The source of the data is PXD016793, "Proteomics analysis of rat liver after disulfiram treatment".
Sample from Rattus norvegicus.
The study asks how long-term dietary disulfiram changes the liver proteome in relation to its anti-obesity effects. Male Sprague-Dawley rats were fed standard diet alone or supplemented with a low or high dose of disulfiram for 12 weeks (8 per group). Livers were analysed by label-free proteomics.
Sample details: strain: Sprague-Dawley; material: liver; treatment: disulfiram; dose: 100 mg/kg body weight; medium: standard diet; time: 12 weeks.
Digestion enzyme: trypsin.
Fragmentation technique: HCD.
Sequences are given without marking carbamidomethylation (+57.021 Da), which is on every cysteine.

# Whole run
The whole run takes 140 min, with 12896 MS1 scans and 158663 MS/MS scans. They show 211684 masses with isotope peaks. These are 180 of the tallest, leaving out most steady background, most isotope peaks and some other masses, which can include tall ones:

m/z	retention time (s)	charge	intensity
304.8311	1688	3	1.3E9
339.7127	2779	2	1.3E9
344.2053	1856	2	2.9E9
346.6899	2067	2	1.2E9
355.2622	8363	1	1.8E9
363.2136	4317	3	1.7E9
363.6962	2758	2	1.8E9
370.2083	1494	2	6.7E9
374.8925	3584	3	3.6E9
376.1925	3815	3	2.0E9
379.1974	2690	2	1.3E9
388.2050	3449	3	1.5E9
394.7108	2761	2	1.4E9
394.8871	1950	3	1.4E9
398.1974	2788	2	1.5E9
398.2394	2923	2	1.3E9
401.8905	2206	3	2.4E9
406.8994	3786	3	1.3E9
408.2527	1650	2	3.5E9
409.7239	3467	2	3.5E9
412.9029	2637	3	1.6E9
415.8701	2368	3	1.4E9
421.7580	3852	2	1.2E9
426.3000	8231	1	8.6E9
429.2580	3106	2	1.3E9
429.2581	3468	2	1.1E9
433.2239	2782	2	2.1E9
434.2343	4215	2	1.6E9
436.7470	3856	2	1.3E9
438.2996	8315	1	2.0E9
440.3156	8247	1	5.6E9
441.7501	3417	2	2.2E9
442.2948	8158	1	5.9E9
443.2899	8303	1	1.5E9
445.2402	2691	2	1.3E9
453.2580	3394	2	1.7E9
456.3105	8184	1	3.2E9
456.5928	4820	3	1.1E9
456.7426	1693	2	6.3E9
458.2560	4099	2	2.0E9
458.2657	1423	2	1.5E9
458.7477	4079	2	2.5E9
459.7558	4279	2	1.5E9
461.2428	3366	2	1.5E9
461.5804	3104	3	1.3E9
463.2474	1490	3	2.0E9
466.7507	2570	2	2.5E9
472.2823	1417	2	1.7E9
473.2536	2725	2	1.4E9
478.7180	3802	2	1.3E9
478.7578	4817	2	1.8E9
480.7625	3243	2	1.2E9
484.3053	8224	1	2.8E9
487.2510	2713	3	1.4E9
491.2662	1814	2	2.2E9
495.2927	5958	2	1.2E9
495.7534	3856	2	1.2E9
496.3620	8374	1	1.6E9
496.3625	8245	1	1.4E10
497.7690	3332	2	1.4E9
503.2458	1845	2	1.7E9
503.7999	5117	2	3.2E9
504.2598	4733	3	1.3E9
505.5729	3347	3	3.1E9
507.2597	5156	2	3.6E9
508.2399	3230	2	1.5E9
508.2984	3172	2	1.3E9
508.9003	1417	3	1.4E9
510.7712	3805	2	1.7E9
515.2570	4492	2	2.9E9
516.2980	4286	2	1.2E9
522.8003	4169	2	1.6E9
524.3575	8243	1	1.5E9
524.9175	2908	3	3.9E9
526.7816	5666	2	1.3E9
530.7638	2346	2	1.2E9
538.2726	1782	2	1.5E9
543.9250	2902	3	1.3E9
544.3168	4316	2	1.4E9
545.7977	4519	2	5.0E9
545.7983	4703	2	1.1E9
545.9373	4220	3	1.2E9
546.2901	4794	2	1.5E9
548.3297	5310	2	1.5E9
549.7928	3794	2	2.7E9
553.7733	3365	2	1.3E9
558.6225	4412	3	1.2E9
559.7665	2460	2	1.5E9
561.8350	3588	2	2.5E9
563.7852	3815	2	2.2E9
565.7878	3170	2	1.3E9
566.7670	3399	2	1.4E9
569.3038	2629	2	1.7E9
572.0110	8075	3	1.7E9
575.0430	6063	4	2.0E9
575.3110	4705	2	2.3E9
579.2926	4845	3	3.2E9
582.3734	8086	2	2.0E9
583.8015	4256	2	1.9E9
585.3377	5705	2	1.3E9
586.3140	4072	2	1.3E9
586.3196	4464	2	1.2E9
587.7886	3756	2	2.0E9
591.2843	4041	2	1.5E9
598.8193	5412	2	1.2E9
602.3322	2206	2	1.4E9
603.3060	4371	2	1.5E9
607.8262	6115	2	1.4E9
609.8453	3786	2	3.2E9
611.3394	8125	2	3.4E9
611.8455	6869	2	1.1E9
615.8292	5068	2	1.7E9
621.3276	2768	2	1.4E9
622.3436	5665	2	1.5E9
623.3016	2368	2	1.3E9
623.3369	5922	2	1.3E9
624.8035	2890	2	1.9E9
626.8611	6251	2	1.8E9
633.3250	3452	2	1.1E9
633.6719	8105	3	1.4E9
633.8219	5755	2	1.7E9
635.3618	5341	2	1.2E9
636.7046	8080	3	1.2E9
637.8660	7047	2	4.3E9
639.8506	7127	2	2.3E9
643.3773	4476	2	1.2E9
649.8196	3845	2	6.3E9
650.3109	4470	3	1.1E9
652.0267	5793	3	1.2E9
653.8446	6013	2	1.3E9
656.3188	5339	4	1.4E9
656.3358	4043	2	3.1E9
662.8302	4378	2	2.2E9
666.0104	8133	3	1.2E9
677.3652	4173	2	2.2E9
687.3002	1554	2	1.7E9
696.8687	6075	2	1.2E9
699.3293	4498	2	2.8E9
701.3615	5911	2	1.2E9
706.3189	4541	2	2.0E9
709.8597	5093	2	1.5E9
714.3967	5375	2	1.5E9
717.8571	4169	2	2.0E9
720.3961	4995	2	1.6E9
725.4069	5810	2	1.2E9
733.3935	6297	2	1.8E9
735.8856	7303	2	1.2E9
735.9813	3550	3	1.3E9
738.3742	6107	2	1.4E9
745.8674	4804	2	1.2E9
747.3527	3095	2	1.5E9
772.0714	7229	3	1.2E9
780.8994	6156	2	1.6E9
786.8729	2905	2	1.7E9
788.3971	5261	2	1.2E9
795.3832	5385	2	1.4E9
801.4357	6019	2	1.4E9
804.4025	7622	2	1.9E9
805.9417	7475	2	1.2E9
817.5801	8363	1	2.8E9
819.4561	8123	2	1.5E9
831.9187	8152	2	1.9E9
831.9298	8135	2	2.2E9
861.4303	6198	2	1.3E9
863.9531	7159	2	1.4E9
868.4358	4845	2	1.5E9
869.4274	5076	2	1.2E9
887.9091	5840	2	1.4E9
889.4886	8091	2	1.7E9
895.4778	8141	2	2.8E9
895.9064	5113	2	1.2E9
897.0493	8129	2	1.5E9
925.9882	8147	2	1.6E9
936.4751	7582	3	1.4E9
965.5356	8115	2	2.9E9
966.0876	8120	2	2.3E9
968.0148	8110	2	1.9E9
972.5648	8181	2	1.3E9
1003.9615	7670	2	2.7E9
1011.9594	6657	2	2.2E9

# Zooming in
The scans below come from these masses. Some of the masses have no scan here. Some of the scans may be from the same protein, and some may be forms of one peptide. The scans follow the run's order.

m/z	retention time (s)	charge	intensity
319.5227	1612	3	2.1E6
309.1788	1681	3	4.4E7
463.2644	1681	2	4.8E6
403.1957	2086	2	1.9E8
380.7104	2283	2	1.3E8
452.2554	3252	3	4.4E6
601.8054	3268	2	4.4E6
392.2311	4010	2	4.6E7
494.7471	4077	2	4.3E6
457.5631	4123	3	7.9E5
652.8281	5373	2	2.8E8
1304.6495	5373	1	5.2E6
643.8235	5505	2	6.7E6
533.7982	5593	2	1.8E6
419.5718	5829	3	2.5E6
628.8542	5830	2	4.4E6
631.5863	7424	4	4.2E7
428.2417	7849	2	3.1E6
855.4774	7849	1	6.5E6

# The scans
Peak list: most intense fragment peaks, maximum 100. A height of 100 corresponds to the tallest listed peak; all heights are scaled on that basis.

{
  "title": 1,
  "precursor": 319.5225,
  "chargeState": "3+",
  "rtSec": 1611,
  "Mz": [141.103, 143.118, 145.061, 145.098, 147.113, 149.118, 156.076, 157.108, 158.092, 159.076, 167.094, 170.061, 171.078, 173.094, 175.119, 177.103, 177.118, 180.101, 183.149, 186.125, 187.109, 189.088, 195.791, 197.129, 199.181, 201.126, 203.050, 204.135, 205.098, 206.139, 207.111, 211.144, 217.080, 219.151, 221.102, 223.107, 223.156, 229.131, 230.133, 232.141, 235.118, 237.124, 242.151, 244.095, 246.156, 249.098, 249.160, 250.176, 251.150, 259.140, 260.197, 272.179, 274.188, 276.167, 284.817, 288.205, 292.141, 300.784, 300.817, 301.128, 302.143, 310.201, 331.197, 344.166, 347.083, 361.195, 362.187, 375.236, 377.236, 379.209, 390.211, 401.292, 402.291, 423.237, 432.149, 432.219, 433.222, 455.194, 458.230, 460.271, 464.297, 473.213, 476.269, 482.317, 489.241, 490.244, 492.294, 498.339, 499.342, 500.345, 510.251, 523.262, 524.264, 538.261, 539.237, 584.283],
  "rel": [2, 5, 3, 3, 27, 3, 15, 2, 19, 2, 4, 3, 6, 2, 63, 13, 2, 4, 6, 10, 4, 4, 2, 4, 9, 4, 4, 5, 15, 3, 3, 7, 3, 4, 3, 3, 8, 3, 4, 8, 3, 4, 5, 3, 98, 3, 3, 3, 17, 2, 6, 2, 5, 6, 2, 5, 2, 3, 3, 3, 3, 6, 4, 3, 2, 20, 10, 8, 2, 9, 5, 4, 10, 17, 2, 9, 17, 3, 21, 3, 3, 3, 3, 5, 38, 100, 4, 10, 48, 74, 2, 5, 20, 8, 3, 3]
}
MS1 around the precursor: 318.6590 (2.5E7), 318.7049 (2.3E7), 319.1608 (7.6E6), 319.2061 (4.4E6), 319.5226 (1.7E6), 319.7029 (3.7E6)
Peak annotations: none
Ranking: none found

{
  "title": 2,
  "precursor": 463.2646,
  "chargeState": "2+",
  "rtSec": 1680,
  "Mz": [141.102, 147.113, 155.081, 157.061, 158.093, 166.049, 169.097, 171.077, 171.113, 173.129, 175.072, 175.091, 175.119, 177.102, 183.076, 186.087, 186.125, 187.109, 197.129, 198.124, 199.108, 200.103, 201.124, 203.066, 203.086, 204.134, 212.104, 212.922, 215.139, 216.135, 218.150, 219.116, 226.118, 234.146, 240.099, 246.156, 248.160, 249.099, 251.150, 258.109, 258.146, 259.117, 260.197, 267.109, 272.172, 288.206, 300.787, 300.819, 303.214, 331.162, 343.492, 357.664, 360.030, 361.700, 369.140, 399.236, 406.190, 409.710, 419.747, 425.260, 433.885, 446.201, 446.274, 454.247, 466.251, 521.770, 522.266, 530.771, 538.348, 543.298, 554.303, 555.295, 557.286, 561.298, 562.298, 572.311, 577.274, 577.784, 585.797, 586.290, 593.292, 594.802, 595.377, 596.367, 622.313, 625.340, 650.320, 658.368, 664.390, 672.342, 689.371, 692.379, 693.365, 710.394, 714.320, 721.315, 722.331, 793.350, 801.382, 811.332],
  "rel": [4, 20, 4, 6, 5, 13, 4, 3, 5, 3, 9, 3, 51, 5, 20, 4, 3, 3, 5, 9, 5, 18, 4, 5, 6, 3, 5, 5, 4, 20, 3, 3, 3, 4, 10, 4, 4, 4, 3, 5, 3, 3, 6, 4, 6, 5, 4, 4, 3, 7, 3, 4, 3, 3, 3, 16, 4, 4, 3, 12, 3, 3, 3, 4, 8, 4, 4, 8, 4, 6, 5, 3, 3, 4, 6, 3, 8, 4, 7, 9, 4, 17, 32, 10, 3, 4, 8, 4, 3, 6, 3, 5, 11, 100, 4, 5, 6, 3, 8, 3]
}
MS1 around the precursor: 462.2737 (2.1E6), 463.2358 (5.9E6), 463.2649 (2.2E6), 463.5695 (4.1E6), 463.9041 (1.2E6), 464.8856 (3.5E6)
Peak annotations: y1 +R (175.119), y2 +L (288.206), y3 +H (425.260), y4 +I (538.348), y5 +G (595.377), y6 +N[Deamidated] (710.394), y7^2+ +K (419.747), b2 +SK (216.135), b3 +N[Deamidated] (331.162), y1-NH3 (158.093), y6-NH3 (693.365), b2-H2O (198.124), b2-NH3 (199.108)
Ranking:
1) SKN[Deamidated]GIHLR, probability 99%

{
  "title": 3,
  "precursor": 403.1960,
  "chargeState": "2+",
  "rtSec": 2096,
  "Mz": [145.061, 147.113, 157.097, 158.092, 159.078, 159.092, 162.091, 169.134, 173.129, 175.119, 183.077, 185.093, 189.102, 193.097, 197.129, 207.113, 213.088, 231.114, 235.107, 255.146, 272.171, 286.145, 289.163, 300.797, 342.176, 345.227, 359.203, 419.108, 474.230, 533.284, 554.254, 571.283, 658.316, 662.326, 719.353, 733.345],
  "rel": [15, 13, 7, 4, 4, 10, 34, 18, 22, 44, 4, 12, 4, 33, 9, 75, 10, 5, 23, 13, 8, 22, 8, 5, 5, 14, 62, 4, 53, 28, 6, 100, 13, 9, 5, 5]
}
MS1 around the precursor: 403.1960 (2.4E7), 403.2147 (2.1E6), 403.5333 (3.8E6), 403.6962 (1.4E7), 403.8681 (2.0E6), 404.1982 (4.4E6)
Peak annotations: y1 +R (175.119), y2 +P (272.171), y3 +S (359.203), y4 +D (474.230), y5 +P (571.283), y5^2+ (286.145), y6 +S (658.316), b2 +FS (235.107), y1-NH3 (158.092), y2-NH3 (255.146), y3-NH3 (342.176), y5-NH3 (554.254), a2 (207.113), internal-SP-CO (157.097), internal-SP (185.093), internal-PD (213.088)
Ranking:
1) FSPDSPR, probability 99%

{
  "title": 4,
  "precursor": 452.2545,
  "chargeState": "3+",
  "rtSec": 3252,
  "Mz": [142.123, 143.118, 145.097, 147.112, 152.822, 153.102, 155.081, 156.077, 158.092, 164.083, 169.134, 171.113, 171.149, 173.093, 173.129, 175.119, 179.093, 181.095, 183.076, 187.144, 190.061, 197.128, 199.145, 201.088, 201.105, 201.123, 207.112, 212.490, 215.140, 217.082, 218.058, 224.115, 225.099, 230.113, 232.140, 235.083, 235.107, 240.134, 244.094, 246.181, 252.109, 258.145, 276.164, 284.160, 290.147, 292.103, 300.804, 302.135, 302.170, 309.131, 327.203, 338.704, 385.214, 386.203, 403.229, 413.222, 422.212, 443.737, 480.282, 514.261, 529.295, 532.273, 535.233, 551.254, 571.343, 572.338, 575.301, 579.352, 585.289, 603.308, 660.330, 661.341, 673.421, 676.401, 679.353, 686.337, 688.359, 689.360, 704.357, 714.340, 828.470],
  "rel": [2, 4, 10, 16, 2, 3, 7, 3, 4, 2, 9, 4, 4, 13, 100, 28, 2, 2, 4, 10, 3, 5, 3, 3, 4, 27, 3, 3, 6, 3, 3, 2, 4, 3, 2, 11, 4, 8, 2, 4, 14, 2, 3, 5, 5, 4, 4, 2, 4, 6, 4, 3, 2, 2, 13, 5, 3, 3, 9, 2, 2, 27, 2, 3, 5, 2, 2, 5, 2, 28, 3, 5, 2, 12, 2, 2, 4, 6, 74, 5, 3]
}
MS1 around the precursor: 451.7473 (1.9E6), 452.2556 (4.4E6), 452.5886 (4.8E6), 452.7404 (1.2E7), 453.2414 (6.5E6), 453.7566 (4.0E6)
Peak annotations: y1 +K (147.112), y2 +V (246.181), y3^2+ +F (197.128), y4 +S (480.282), y5 +V (579.352), y6 +P (676.401), y6^2+ (338.704), b2 +NH (252.109), b3 +G (309.131), b4 +L (422.212), b5 +E (551.254), b6 +K (679.353), b2-NH3 (235.083), b3-NH3 (292.103), b6-H2O (661.341), a2 (224.115)
Ranking:
1) NHGLEKPVSFVK, probability 99%

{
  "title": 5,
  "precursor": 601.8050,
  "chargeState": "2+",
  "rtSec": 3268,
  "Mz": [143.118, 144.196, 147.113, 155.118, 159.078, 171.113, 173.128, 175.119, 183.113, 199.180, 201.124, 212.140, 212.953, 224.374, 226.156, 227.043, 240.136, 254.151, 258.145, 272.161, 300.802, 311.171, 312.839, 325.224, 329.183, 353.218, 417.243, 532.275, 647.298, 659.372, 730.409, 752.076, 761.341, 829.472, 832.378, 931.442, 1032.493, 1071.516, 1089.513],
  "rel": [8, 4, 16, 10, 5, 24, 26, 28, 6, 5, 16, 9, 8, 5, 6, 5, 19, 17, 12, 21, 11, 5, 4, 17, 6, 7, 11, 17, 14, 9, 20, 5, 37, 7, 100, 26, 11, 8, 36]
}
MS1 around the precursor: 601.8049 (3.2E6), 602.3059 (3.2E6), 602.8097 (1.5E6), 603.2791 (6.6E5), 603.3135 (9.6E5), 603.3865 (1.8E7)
Peak annotations: y1 +R (175.119), y3 +LE (417.243), y4 +D (532.275), y5 +D (647.298), y6 +N (761.341), y7 +A (832.378), y8 +V (931.442), y9 +T (1032.493), y10 +G (1089.513), b2 +IG (171.113), b3 +T (272.161), y10-H2O (1071.516), b3-H2O (254.151), b4-H2O (353.218), a2 (143.118), internal-GT (159.078), internal-TV-CO (173.128), internal-TV-H2O (183.113), internal-TV (201.124), internal-GTV-H2O (240.136), internal-GTV (258.145), internal-GTVA (329.183)
Ranking:
1) IGTVANDDLER, probability 99%

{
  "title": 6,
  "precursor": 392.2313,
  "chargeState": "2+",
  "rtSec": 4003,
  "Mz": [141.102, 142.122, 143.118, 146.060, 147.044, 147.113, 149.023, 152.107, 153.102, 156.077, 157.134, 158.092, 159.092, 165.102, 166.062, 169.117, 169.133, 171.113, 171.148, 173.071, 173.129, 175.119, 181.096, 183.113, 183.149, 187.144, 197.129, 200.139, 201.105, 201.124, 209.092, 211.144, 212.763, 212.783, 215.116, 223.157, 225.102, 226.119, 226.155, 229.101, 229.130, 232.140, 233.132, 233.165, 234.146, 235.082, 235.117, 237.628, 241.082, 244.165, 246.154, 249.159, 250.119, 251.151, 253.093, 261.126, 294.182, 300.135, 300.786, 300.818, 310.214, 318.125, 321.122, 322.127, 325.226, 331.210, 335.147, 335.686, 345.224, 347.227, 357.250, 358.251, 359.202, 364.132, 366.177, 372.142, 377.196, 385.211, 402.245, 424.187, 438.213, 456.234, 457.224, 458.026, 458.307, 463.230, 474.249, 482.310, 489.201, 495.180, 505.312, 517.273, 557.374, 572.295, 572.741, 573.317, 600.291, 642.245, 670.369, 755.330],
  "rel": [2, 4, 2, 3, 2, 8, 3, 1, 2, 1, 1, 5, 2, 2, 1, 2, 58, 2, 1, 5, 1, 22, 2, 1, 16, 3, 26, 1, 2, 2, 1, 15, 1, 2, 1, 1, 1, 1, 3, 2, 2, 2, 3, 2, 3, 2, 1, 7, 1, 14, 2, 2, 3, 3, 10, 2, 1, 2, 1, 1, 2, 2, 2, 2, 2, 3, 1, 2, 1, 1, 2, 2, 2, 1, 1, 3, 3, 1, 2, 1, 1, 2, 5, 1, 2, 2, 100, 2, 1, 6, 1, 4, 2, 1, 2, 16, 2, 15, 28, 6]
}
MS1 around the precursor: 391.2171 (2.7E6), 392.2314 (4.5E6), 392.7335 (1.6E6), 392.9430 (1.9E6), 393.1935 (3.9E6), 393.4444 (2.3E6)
Peak annotations: y1 +R (175.119), y2 +A (246.154), y3 +M (377.196), y4 +P (474.249), y4^2+ (237.628), y5 +V (573.317), y6 +P (670.369), y6^2+ (335.686), b2 +IP (211.144), b3 +V (310.214), y1-NH3 (158.092), y2-NH3 (229.130), y4-NH3 (457.224), a2 (183.149), internal-PV-CO (169.133), internal-PV (197.129), internal-PM-CO (201.105), internal-PM (229.101), internal-PVP (294.182), internal-PMA (300.135)
Ranking:
1) IPVPMAR, probability 99%

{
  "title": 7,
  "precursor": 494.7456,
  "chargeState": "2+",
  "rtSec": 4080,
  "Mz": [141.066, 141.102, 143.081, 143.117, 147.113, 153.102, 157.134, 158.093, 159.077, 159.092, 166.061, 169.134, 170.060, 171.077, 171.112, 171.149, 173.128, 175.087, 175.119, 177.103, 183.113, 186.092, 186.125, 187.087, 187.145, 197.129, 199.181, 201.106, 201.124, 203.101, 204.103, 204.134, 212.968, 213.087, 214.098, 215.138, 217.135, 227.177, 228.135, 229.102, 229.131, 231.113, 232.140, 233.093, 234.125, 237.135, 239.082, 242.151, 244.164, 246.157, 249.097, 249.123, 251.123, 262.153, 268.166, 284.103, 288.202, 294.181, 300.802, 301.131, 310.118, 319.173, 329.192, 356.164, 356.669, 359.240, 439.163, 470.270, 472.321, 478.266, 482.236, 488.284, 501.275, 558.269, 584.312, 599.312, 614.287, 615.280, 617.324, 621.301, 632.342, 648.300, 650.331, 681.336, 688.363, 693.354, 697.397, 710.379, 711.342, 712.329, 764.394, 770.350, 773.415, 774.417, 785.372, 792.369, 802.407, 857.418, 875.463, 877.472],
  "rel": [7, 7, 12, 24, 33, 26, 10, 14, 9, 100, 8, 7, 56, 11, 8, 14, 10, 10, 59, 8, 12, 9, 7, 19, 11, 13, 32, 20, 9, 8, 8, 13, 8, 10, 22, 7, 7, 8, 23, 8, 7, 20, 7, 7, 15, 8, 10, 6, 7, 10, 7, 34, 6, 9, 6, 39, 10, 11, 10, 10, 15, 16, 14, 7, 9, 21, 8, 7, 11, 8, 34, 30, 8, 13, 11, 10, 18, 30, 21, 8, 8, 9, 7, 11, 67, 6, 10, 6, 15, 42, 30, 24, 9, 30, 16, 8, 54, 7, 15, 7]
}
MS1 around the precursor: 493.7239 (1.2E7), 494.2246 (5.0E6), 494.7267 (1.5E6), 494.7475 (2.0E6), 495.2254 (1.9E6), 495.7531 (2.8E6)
Peak annotations: y1 +R (175.119), y2 +A (246.157), y3 +L (359.240), y4 +E (488.284), y5 +E (617.324), y6 +A (688.363), y7 +N (802.407), b2 +WN (301.131), y1-NH3 (158.093), y2-NH3 (229.131), y4-H2O (470.270), y5-H2O (599.312), y7-NH3 (785.372), b2-NH3 (284.103), imm. W (159.092)
Ranking:
1) WNAEELAR, probability 99%

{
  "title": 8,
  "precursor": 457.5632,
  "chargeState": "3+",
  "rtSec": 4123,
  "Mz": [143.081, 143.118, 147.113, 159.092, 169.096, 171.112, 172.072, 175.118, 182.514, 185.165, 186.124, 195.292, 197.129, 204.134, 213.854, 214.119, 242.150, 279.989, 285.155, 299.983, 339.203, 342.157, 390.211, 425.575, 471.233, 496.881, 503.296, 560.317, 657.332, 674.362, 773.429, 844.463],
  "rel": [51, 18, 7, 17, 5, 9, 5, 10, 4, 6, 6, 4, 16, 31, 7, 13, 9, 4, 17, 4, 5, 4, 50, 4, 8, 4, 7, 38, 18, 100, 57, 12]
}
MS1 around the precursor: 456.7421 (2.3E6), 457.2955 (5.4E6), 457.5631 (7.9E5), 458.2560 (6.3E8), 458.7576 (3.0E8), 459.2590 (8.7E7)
Peak annotations: none
Ranking: no peptide assigned
Some peaks fit a peptide that may have been co-isolated: AAVNGLWGK, charge 2, m/z 458.25; its peaks: b2 (143.081), y1 (147.113), y2 (204.134), b3 (242.150), y3 (390.211), y4 (503.296), y5 (560.317), y6 (674.362), y7 (773.429), y8 (844.463)

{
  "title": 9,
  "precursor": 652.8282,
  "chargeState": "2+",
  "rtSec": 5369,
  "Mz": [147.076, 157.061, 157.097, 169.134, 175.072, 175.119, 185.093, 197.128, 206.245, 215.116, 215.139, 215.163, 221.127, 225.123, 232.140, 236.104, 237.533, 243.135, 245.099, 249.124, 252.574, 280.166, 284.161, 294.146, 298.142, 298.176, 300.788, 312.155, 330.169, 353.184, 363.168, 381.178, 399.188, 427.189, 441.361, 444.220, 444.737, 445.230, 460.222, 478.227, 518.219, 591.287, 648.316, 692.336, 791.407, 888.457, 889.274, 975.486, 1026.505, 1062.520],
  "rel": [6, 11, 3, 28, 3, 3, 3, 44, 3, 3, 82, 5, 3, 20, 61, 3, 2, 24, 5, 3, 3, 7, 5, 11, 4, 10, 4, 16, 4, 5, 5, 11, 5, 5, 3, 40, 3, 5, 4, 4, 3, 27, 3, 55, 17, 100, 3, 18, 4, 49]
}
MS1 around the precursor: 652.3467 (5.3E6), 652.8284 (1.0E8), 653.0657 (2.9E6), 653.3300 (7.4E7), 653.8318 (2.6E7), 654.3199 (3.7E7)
Peak annotations: y1 +R (175.119), y2 +G (232.140), y4 +PD (444.220), y5 +F (591.287), y6 +T (692.336), y7 +V (791.407), y8 +P (888.457), y8^2+ (444.737), y9 +S (975.486), y10 +S (1062.520), b2 +EL (243.135), b3 +S (330.169), y2-NH3 (215.116), y4-NH3 (427.189), b2-H2O (225.123), b3-H2O (312.155), b4-H2O (399.188), a2 (215.139), internal-SS-CO (147.076), internal-SS-H2O (157.061), internal-SP-CO (157.097), internal-PV-CO (169.134), internal-SS (175.072), internal-SP (185.093), internal-PV (197.128), internal-TF-CO (221.127), internal-TF (249.124), internal-PVT-H2O (280.166), internal-SPV (284.161), internal-PVT (298.176)
Ranking:
1) ELSSPVTFPDGR, probability 99%

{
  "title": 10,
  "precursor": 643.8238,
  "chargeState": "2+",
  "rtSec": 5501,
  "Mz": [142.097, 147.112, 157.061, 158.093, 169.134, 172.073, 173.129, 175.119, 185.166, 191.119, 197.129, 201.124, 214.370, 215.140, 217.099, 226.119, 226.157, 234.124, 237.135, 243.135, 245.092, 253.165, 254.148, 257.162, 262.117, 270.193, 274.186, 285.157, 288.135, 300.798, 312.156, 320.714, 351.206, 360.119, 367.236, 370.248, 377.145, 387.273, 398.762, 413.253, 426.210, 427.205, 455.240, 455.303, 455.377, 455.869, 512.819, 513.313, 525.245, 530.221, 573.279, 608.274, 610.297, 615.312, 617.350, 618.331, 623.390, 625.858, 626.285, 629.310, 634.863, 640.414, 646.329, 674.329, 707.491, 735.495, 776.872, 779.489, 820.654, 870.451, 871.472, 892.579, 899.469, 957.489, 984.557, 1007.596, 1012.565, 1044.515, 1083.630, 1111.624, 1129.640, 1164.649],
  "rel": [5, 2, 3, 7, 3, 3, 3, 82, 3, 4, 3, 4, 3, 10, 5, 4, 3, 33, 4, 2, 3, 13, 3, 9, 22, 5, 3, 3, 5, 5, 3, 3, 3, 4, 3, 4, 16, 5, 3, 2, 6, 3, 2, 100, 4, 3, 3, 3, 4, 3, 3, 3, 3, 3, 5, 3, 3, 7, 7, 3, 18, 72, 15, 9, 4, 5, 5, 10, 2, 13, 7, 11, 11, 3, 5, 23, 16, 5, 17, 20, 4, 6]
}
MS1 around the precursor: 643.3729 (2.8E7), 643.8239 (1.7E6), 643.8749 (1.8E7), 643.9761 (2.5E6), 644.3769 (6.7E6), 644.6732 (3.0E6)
Relative to scan 9, the neutral mass is about 18.01 Da lighter. Shared peaks include scan 9's b2 and y1. Moved by the same mass: scan 9's y4 to 426.210, y5 to 573.279, y6 to 674.329, y8 to 870.451, y9 to 957.489.
Peak annotations: y1 +R (175.119), y4 +PD[Dehydrated]G (426.210), y5 +F (573.279), y6 +T (674.329), y8 +PV (870.451), y9 +S (957.489), y10 +S (1044.515), b2 +EL (243.135), y1-NH3 (158.093), b3-H2O (312.156), a2 (215.140)
Ranking:
1) ELSSPVTFPD[Dehydrated]GR, probability 85%
2) other, probability 15%

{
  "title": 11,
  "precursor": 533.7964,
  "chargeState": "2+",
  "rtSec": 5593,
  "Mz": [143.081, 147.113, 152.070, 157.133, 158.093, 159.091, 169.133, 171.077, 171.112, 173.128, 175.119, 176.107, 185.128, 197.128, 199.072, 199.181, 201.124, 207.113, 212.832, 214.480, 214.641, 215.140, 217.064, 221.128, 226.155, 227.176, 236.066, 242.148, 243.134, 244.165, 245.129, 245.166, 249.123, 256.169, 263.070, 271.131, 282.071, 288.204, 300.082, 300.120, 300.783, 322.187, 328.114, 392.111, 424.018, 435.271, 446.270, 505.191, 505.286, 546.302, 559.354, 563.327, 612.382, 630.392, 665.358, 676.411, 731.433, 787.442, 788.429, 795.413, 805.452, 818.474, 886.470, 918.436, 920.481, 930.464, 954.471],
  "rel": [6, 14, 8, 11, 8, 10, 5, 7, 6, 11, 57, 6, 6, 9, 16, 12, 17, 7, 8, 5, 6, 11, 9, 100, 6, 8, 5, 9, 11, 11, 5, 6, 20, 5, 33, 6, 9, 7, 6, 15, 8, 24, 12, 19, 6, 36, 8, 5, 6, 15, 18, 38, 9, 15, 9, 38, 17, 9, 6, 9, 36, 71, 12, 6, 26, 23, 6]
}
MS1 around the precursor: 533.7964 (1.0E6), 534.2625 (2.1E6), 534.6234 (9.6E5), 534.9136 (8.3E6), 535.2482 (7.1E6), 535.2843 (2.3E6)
Peak annotations: y1 +R (175.119), y2 +L (288.204), y4 +SA (446.270), y5 +L (559.354), y6 +A (630.392), y7 +T (731.433), y8 +S (818.474), b2 +TF (249.123), y1-NH3 (158.093), y6-H2O (612.382), a2 (221.128)
Ranking:
1) TFSTALSALR, probability 99%
Probably mixed in: M[Oxidation]DELQLFR, charge 2, m/z 534.26; its peaks: b2 (263.070), y2 (322.187), b3 (392.111), y3 (435.271), b4 (505.191), y4 (563.327), y5 (676.411), y6 (805.452), y7 (920.481)

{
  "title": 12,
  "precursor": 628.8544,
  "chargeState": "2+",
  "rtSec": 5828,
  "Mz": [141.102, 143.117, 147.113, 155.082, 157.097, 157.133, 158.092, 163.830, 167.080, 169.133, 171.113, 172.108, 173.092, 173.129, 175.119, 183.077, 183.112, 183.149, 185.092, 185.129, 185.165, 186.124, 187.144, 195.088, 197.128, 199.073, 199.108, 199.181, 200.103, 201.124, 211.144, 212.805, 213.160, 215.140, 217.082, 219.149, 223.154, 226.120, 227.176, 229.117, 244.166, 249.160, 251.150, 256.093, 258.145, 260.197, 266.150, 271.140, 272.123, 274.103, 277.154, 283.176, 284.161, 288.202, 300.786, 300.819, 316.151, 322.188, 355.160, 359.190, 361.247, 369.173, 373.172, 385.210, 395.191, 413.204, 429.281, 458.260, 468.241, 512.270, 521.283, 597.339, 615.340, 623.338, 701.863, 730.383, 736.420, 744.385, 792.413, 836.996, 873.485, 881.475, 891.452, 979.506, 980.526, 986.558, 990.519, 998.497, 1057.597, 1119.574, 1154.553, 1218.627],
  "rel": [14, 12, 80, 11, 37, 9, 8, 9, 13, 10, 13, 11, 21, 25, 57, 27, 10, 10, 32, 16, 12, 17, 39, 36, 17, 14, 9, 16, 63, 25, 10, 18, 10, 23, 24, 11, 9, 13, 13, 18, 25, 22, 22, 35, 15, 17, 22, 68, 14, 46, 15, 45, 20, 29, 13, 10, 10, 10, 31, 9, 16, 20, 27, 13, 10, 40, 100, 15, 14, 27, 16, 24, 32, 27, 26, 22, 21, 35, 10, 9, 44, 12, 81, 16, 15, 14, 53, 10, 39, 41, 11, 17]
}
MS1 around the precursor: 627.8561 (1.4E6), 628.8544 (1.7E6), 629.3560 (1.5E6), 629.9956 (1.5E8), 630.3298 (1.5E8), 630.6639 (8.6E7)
Peak annotations: y1 +K (147.113), y2 +L (260.197), y3 +T (361.247), y5 +FD (623.338), y6 +L (736.420), y7 +H (873.485), y8 +L (986.558), y9 +A (1057.597), b2 +AQ (200.103), b3 +A (271.140), b5 +LH (521.283), y4-H2O (458.260), b2-NH3 (183.077), b9-H2O (979.506), a2 (172.108), internal-ALH (322.188)
Ranking:
1) AQALHLFDTLK, probability 99%

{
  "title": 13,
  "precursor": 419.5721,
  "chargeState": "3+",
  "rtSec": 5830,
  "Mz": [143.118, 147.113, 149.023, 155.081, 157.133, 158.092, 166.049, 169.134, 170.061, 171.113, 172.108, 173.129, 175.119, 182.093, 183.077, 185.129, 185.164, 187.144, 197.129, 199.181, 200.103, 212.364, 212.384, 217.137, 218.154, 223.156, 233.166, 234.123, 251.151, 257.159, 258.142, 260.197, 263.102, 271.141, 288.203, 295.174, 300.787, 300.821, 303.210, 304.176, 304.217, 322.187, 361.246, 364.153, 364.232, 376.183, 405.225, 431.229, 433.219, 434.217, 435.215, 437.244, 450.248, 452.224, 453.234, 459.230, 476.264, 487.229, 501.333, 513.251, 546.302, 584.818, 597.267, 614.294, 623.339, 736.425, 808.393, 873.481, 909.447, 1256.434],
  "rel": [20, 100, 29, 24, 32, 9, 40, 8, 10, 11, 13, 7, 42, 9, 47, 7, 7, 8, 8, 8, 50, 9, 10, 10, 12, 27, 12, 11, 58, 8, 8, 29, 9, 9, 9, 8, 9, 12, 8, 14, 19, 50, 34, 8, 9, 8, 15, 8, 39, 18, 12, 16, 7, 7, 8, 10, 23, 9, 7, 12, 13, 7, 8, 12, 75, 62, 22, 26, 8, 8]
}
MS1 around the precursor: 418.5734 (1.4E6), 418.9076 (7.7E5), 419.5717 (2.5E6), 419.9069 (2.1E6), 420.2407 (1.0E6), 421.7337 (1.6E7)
The same neutral mass as scan 12, in a different charge state and at about the same time. The peaks in common include scan 12's b2, b3, y1, y2, y3, y5, y6 and y7.
Peak annotations: y1 +K (147.113), y2 +L (260.197), y3 +T (361.246), y5 +FD (623.339), y6 +L (736.425), y7 +H (873.481), y7^2+ (437.244), b2 +AQ (200.103), b3 +A (271.141), y10-NH3^2+ (584.818), b2-H2O (182.093), b2-NH3 (183.077), a2 (172.108), internal-ALH (322.187), internal-FDT (364.153), internal-LHL (364.232), internal-QALH (450.248)
Ranking:
1) AQALHLFDTLK, probability 99%

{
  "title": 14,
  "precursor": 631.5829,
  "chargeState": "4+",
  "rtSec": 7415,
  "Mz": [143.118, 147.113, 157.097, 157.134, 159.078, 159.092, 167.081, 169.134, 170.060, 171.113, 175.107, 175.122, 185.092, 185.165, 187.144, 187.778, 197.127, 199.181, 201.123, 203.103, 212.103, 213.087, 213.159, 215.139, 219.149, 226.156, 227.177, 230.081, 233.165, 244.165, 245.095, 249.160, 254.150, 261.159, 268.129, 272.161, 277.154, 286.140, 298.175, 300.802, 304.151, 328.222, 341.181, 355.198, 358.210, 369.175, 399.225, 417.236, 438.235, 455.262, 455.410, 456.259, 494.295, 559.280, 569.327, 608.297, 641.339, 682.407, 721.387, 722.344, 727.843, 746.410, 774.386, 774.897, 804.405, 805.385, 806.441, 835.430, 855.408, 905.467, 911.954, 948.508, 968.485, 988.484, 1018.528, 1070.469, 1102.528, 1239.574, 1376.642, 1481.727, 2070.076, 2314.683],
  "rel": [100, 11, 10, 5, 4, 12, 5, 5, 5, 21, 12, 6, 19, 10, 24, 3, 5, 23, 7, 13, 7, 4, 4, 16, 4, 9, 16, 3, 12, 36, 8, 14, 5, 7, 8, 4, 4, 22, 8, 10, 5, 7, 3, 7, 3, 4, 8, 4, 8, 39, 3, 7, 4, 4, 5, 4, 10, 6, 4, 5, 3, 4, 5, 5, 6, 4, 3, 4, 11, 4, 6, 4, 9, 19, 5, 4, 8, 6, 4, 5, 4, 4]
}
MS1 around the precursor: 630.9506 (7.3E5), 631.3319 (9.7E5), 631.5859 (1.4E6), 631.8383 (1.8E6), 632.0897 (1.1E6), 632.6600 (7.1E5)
Peak annotations: y1 +K (147.113), y2 +P (244.165), y3 +N (358.210), y4 +P (455.262), y5 +W (641.339), y6 +Y (804.405), y8 +PS (988.484), y9 +N (1102.528), y10 +H (1239.574), y11 +H (1376.642), y14^2+ +YGL (855.408), y15^2+ +I (911.954), y15^3+ (608.297), y16^2+ +L (968.485), b2 +GI (171.113), b3 +T (272.161), y2-H2O (226.156), y3-NH3 (341.181), y4-NH3 (438.235), b3-H2O (254.150), b4-H2O (355.198), b6-H2O (569.327), b7-H2O (682.407), a2 (143.118), internal-PS-CO (157.097), internal-PS-H2O (167.081), internal-TT-CO (175.107), internal-PS (185.092), internal-IT-CO (187.144), internal-IT-H2O (197.127), internal-IL-CO (199.181), internal-TT (203.103), internal-NP (212.103), internal-IT (215.139), internal-IL (227.177), internal-IY-CO (249.160), internal-IY (277.154), internal-TTT-H2O (286.140), internal-TTT (304.151), internal-TIL (328.222), internal-ITTT (417.236), imm. W (159.092)
Ranking:
1) GITTTILIYGLHHNPSYWPNPK picked at isotope +1, probability 99%

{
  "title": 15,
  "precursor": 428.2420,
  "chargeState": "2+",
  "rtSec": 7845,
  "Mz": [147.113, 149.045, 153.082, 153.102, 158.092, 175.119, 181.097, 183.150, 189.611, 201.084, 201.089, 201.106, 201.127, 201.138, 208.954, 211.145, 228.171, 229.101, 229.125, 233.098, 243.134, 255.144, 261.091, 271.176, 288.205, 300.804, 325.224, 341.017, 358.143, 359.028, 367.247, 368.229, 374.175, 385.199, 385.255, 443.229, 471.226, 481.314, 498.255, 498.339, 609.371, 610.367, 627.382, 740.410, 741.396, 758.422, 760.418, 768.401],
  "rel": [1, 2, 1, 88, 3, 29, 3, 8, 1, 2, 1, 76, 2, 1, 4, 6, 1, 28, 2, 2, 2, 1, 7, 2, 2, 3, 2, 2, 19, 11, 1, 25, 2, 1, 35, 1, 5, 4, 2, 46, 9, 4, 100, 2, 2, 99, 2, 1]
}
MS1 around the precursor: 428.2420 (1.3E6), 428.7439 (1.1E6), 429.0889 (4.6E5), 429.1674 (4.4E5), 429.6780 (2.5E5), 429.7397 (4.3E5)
Peak annotations: y1 +R (175.119), y2 +L (288.205), y3 +P (385.255), y4 +L (498.339), b3 +[Acetyl]-MPS (358.143), b4 +L (471.226), y1-NH3 (158.092), y2-NH3 (271.176), y3-H2O (367.247), y3-NH3 (368.229), y4-NH3 (481.314), a4 (443.229)
Ranking:
1) [Acetyl]-MPSLPLR, probability 99%

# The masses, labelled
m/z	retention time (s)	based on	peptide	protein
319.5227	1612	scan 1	unlabelled	-
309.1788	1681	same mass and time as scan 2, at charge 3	SKN[Deamidated]GIHLR	Cyp4a14 (or a close relative)
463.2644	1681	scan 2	SKN[Deamidated]GIHLR	Cyp4a14 (or a close relative)
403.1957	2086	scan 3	FSPDSPR	Cyp4a14 (or a close relative)
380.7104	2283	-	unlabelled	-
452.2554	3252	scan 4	NHGLEKPVSFVK	Nbas
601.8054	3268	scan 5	IGTVANDDLER	Nbas
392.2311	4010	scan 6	IPVPMAR	Cyp4a14
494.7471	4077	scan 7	WNAEELAR	Nbas
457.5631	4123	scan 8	unlabelled	-
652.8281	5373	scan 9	ELSSPVTFPDGR	Cyp4a14 (or a close relative)
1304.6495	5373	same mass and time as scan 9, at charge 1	ELSSPVTFPDGR	Cyp4a14 (or a close relative)
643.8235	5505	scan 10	ELSSPVTFPD[Dehydrated]GR	Cyp4a14 (or a close relative)
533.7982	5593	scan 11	TFSTALSALR	Nbas
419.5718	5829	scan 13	AQALHLFDTLK	Nbas
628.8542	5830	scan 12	AQALHLFDTLK	Nbas
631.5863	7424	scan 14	GITTTILIYGLHHNPSYWPNPK picked at isotope +1	Cyp4a14
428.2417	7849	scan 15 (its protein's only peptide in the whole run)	[Acetyl]-MPSLPLR	RCG48946 (A6IGV8) (rests on one peptide)
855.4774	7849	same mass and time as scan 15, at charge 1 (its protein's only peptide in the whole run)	[Acetyl]-MPSLPLR	RCG48946 (A6IGV8) (rests on one peptide)

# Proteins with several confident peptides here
- Scans 2, 3, 6, 9, 10 and 14: 5 peptides of Cytochrome P450 4A14 (Cyp4a14, P20817). These scans cover residues 389-400, 405-426, 433-439, 484-490 and 495-502 of its 507 residues. 3 of the peptides could also come from a close relative.
- Scans 4, 5, 7, 11, 12 and 13: 5 peptides of NBAS subunit of NRZ tethering complex (Nbas, F1M0U5). These scans cover residues 1086-1097, 1492-1502, 1745-1755, 2347-2354 and 2381-2390 of its 2393 residues.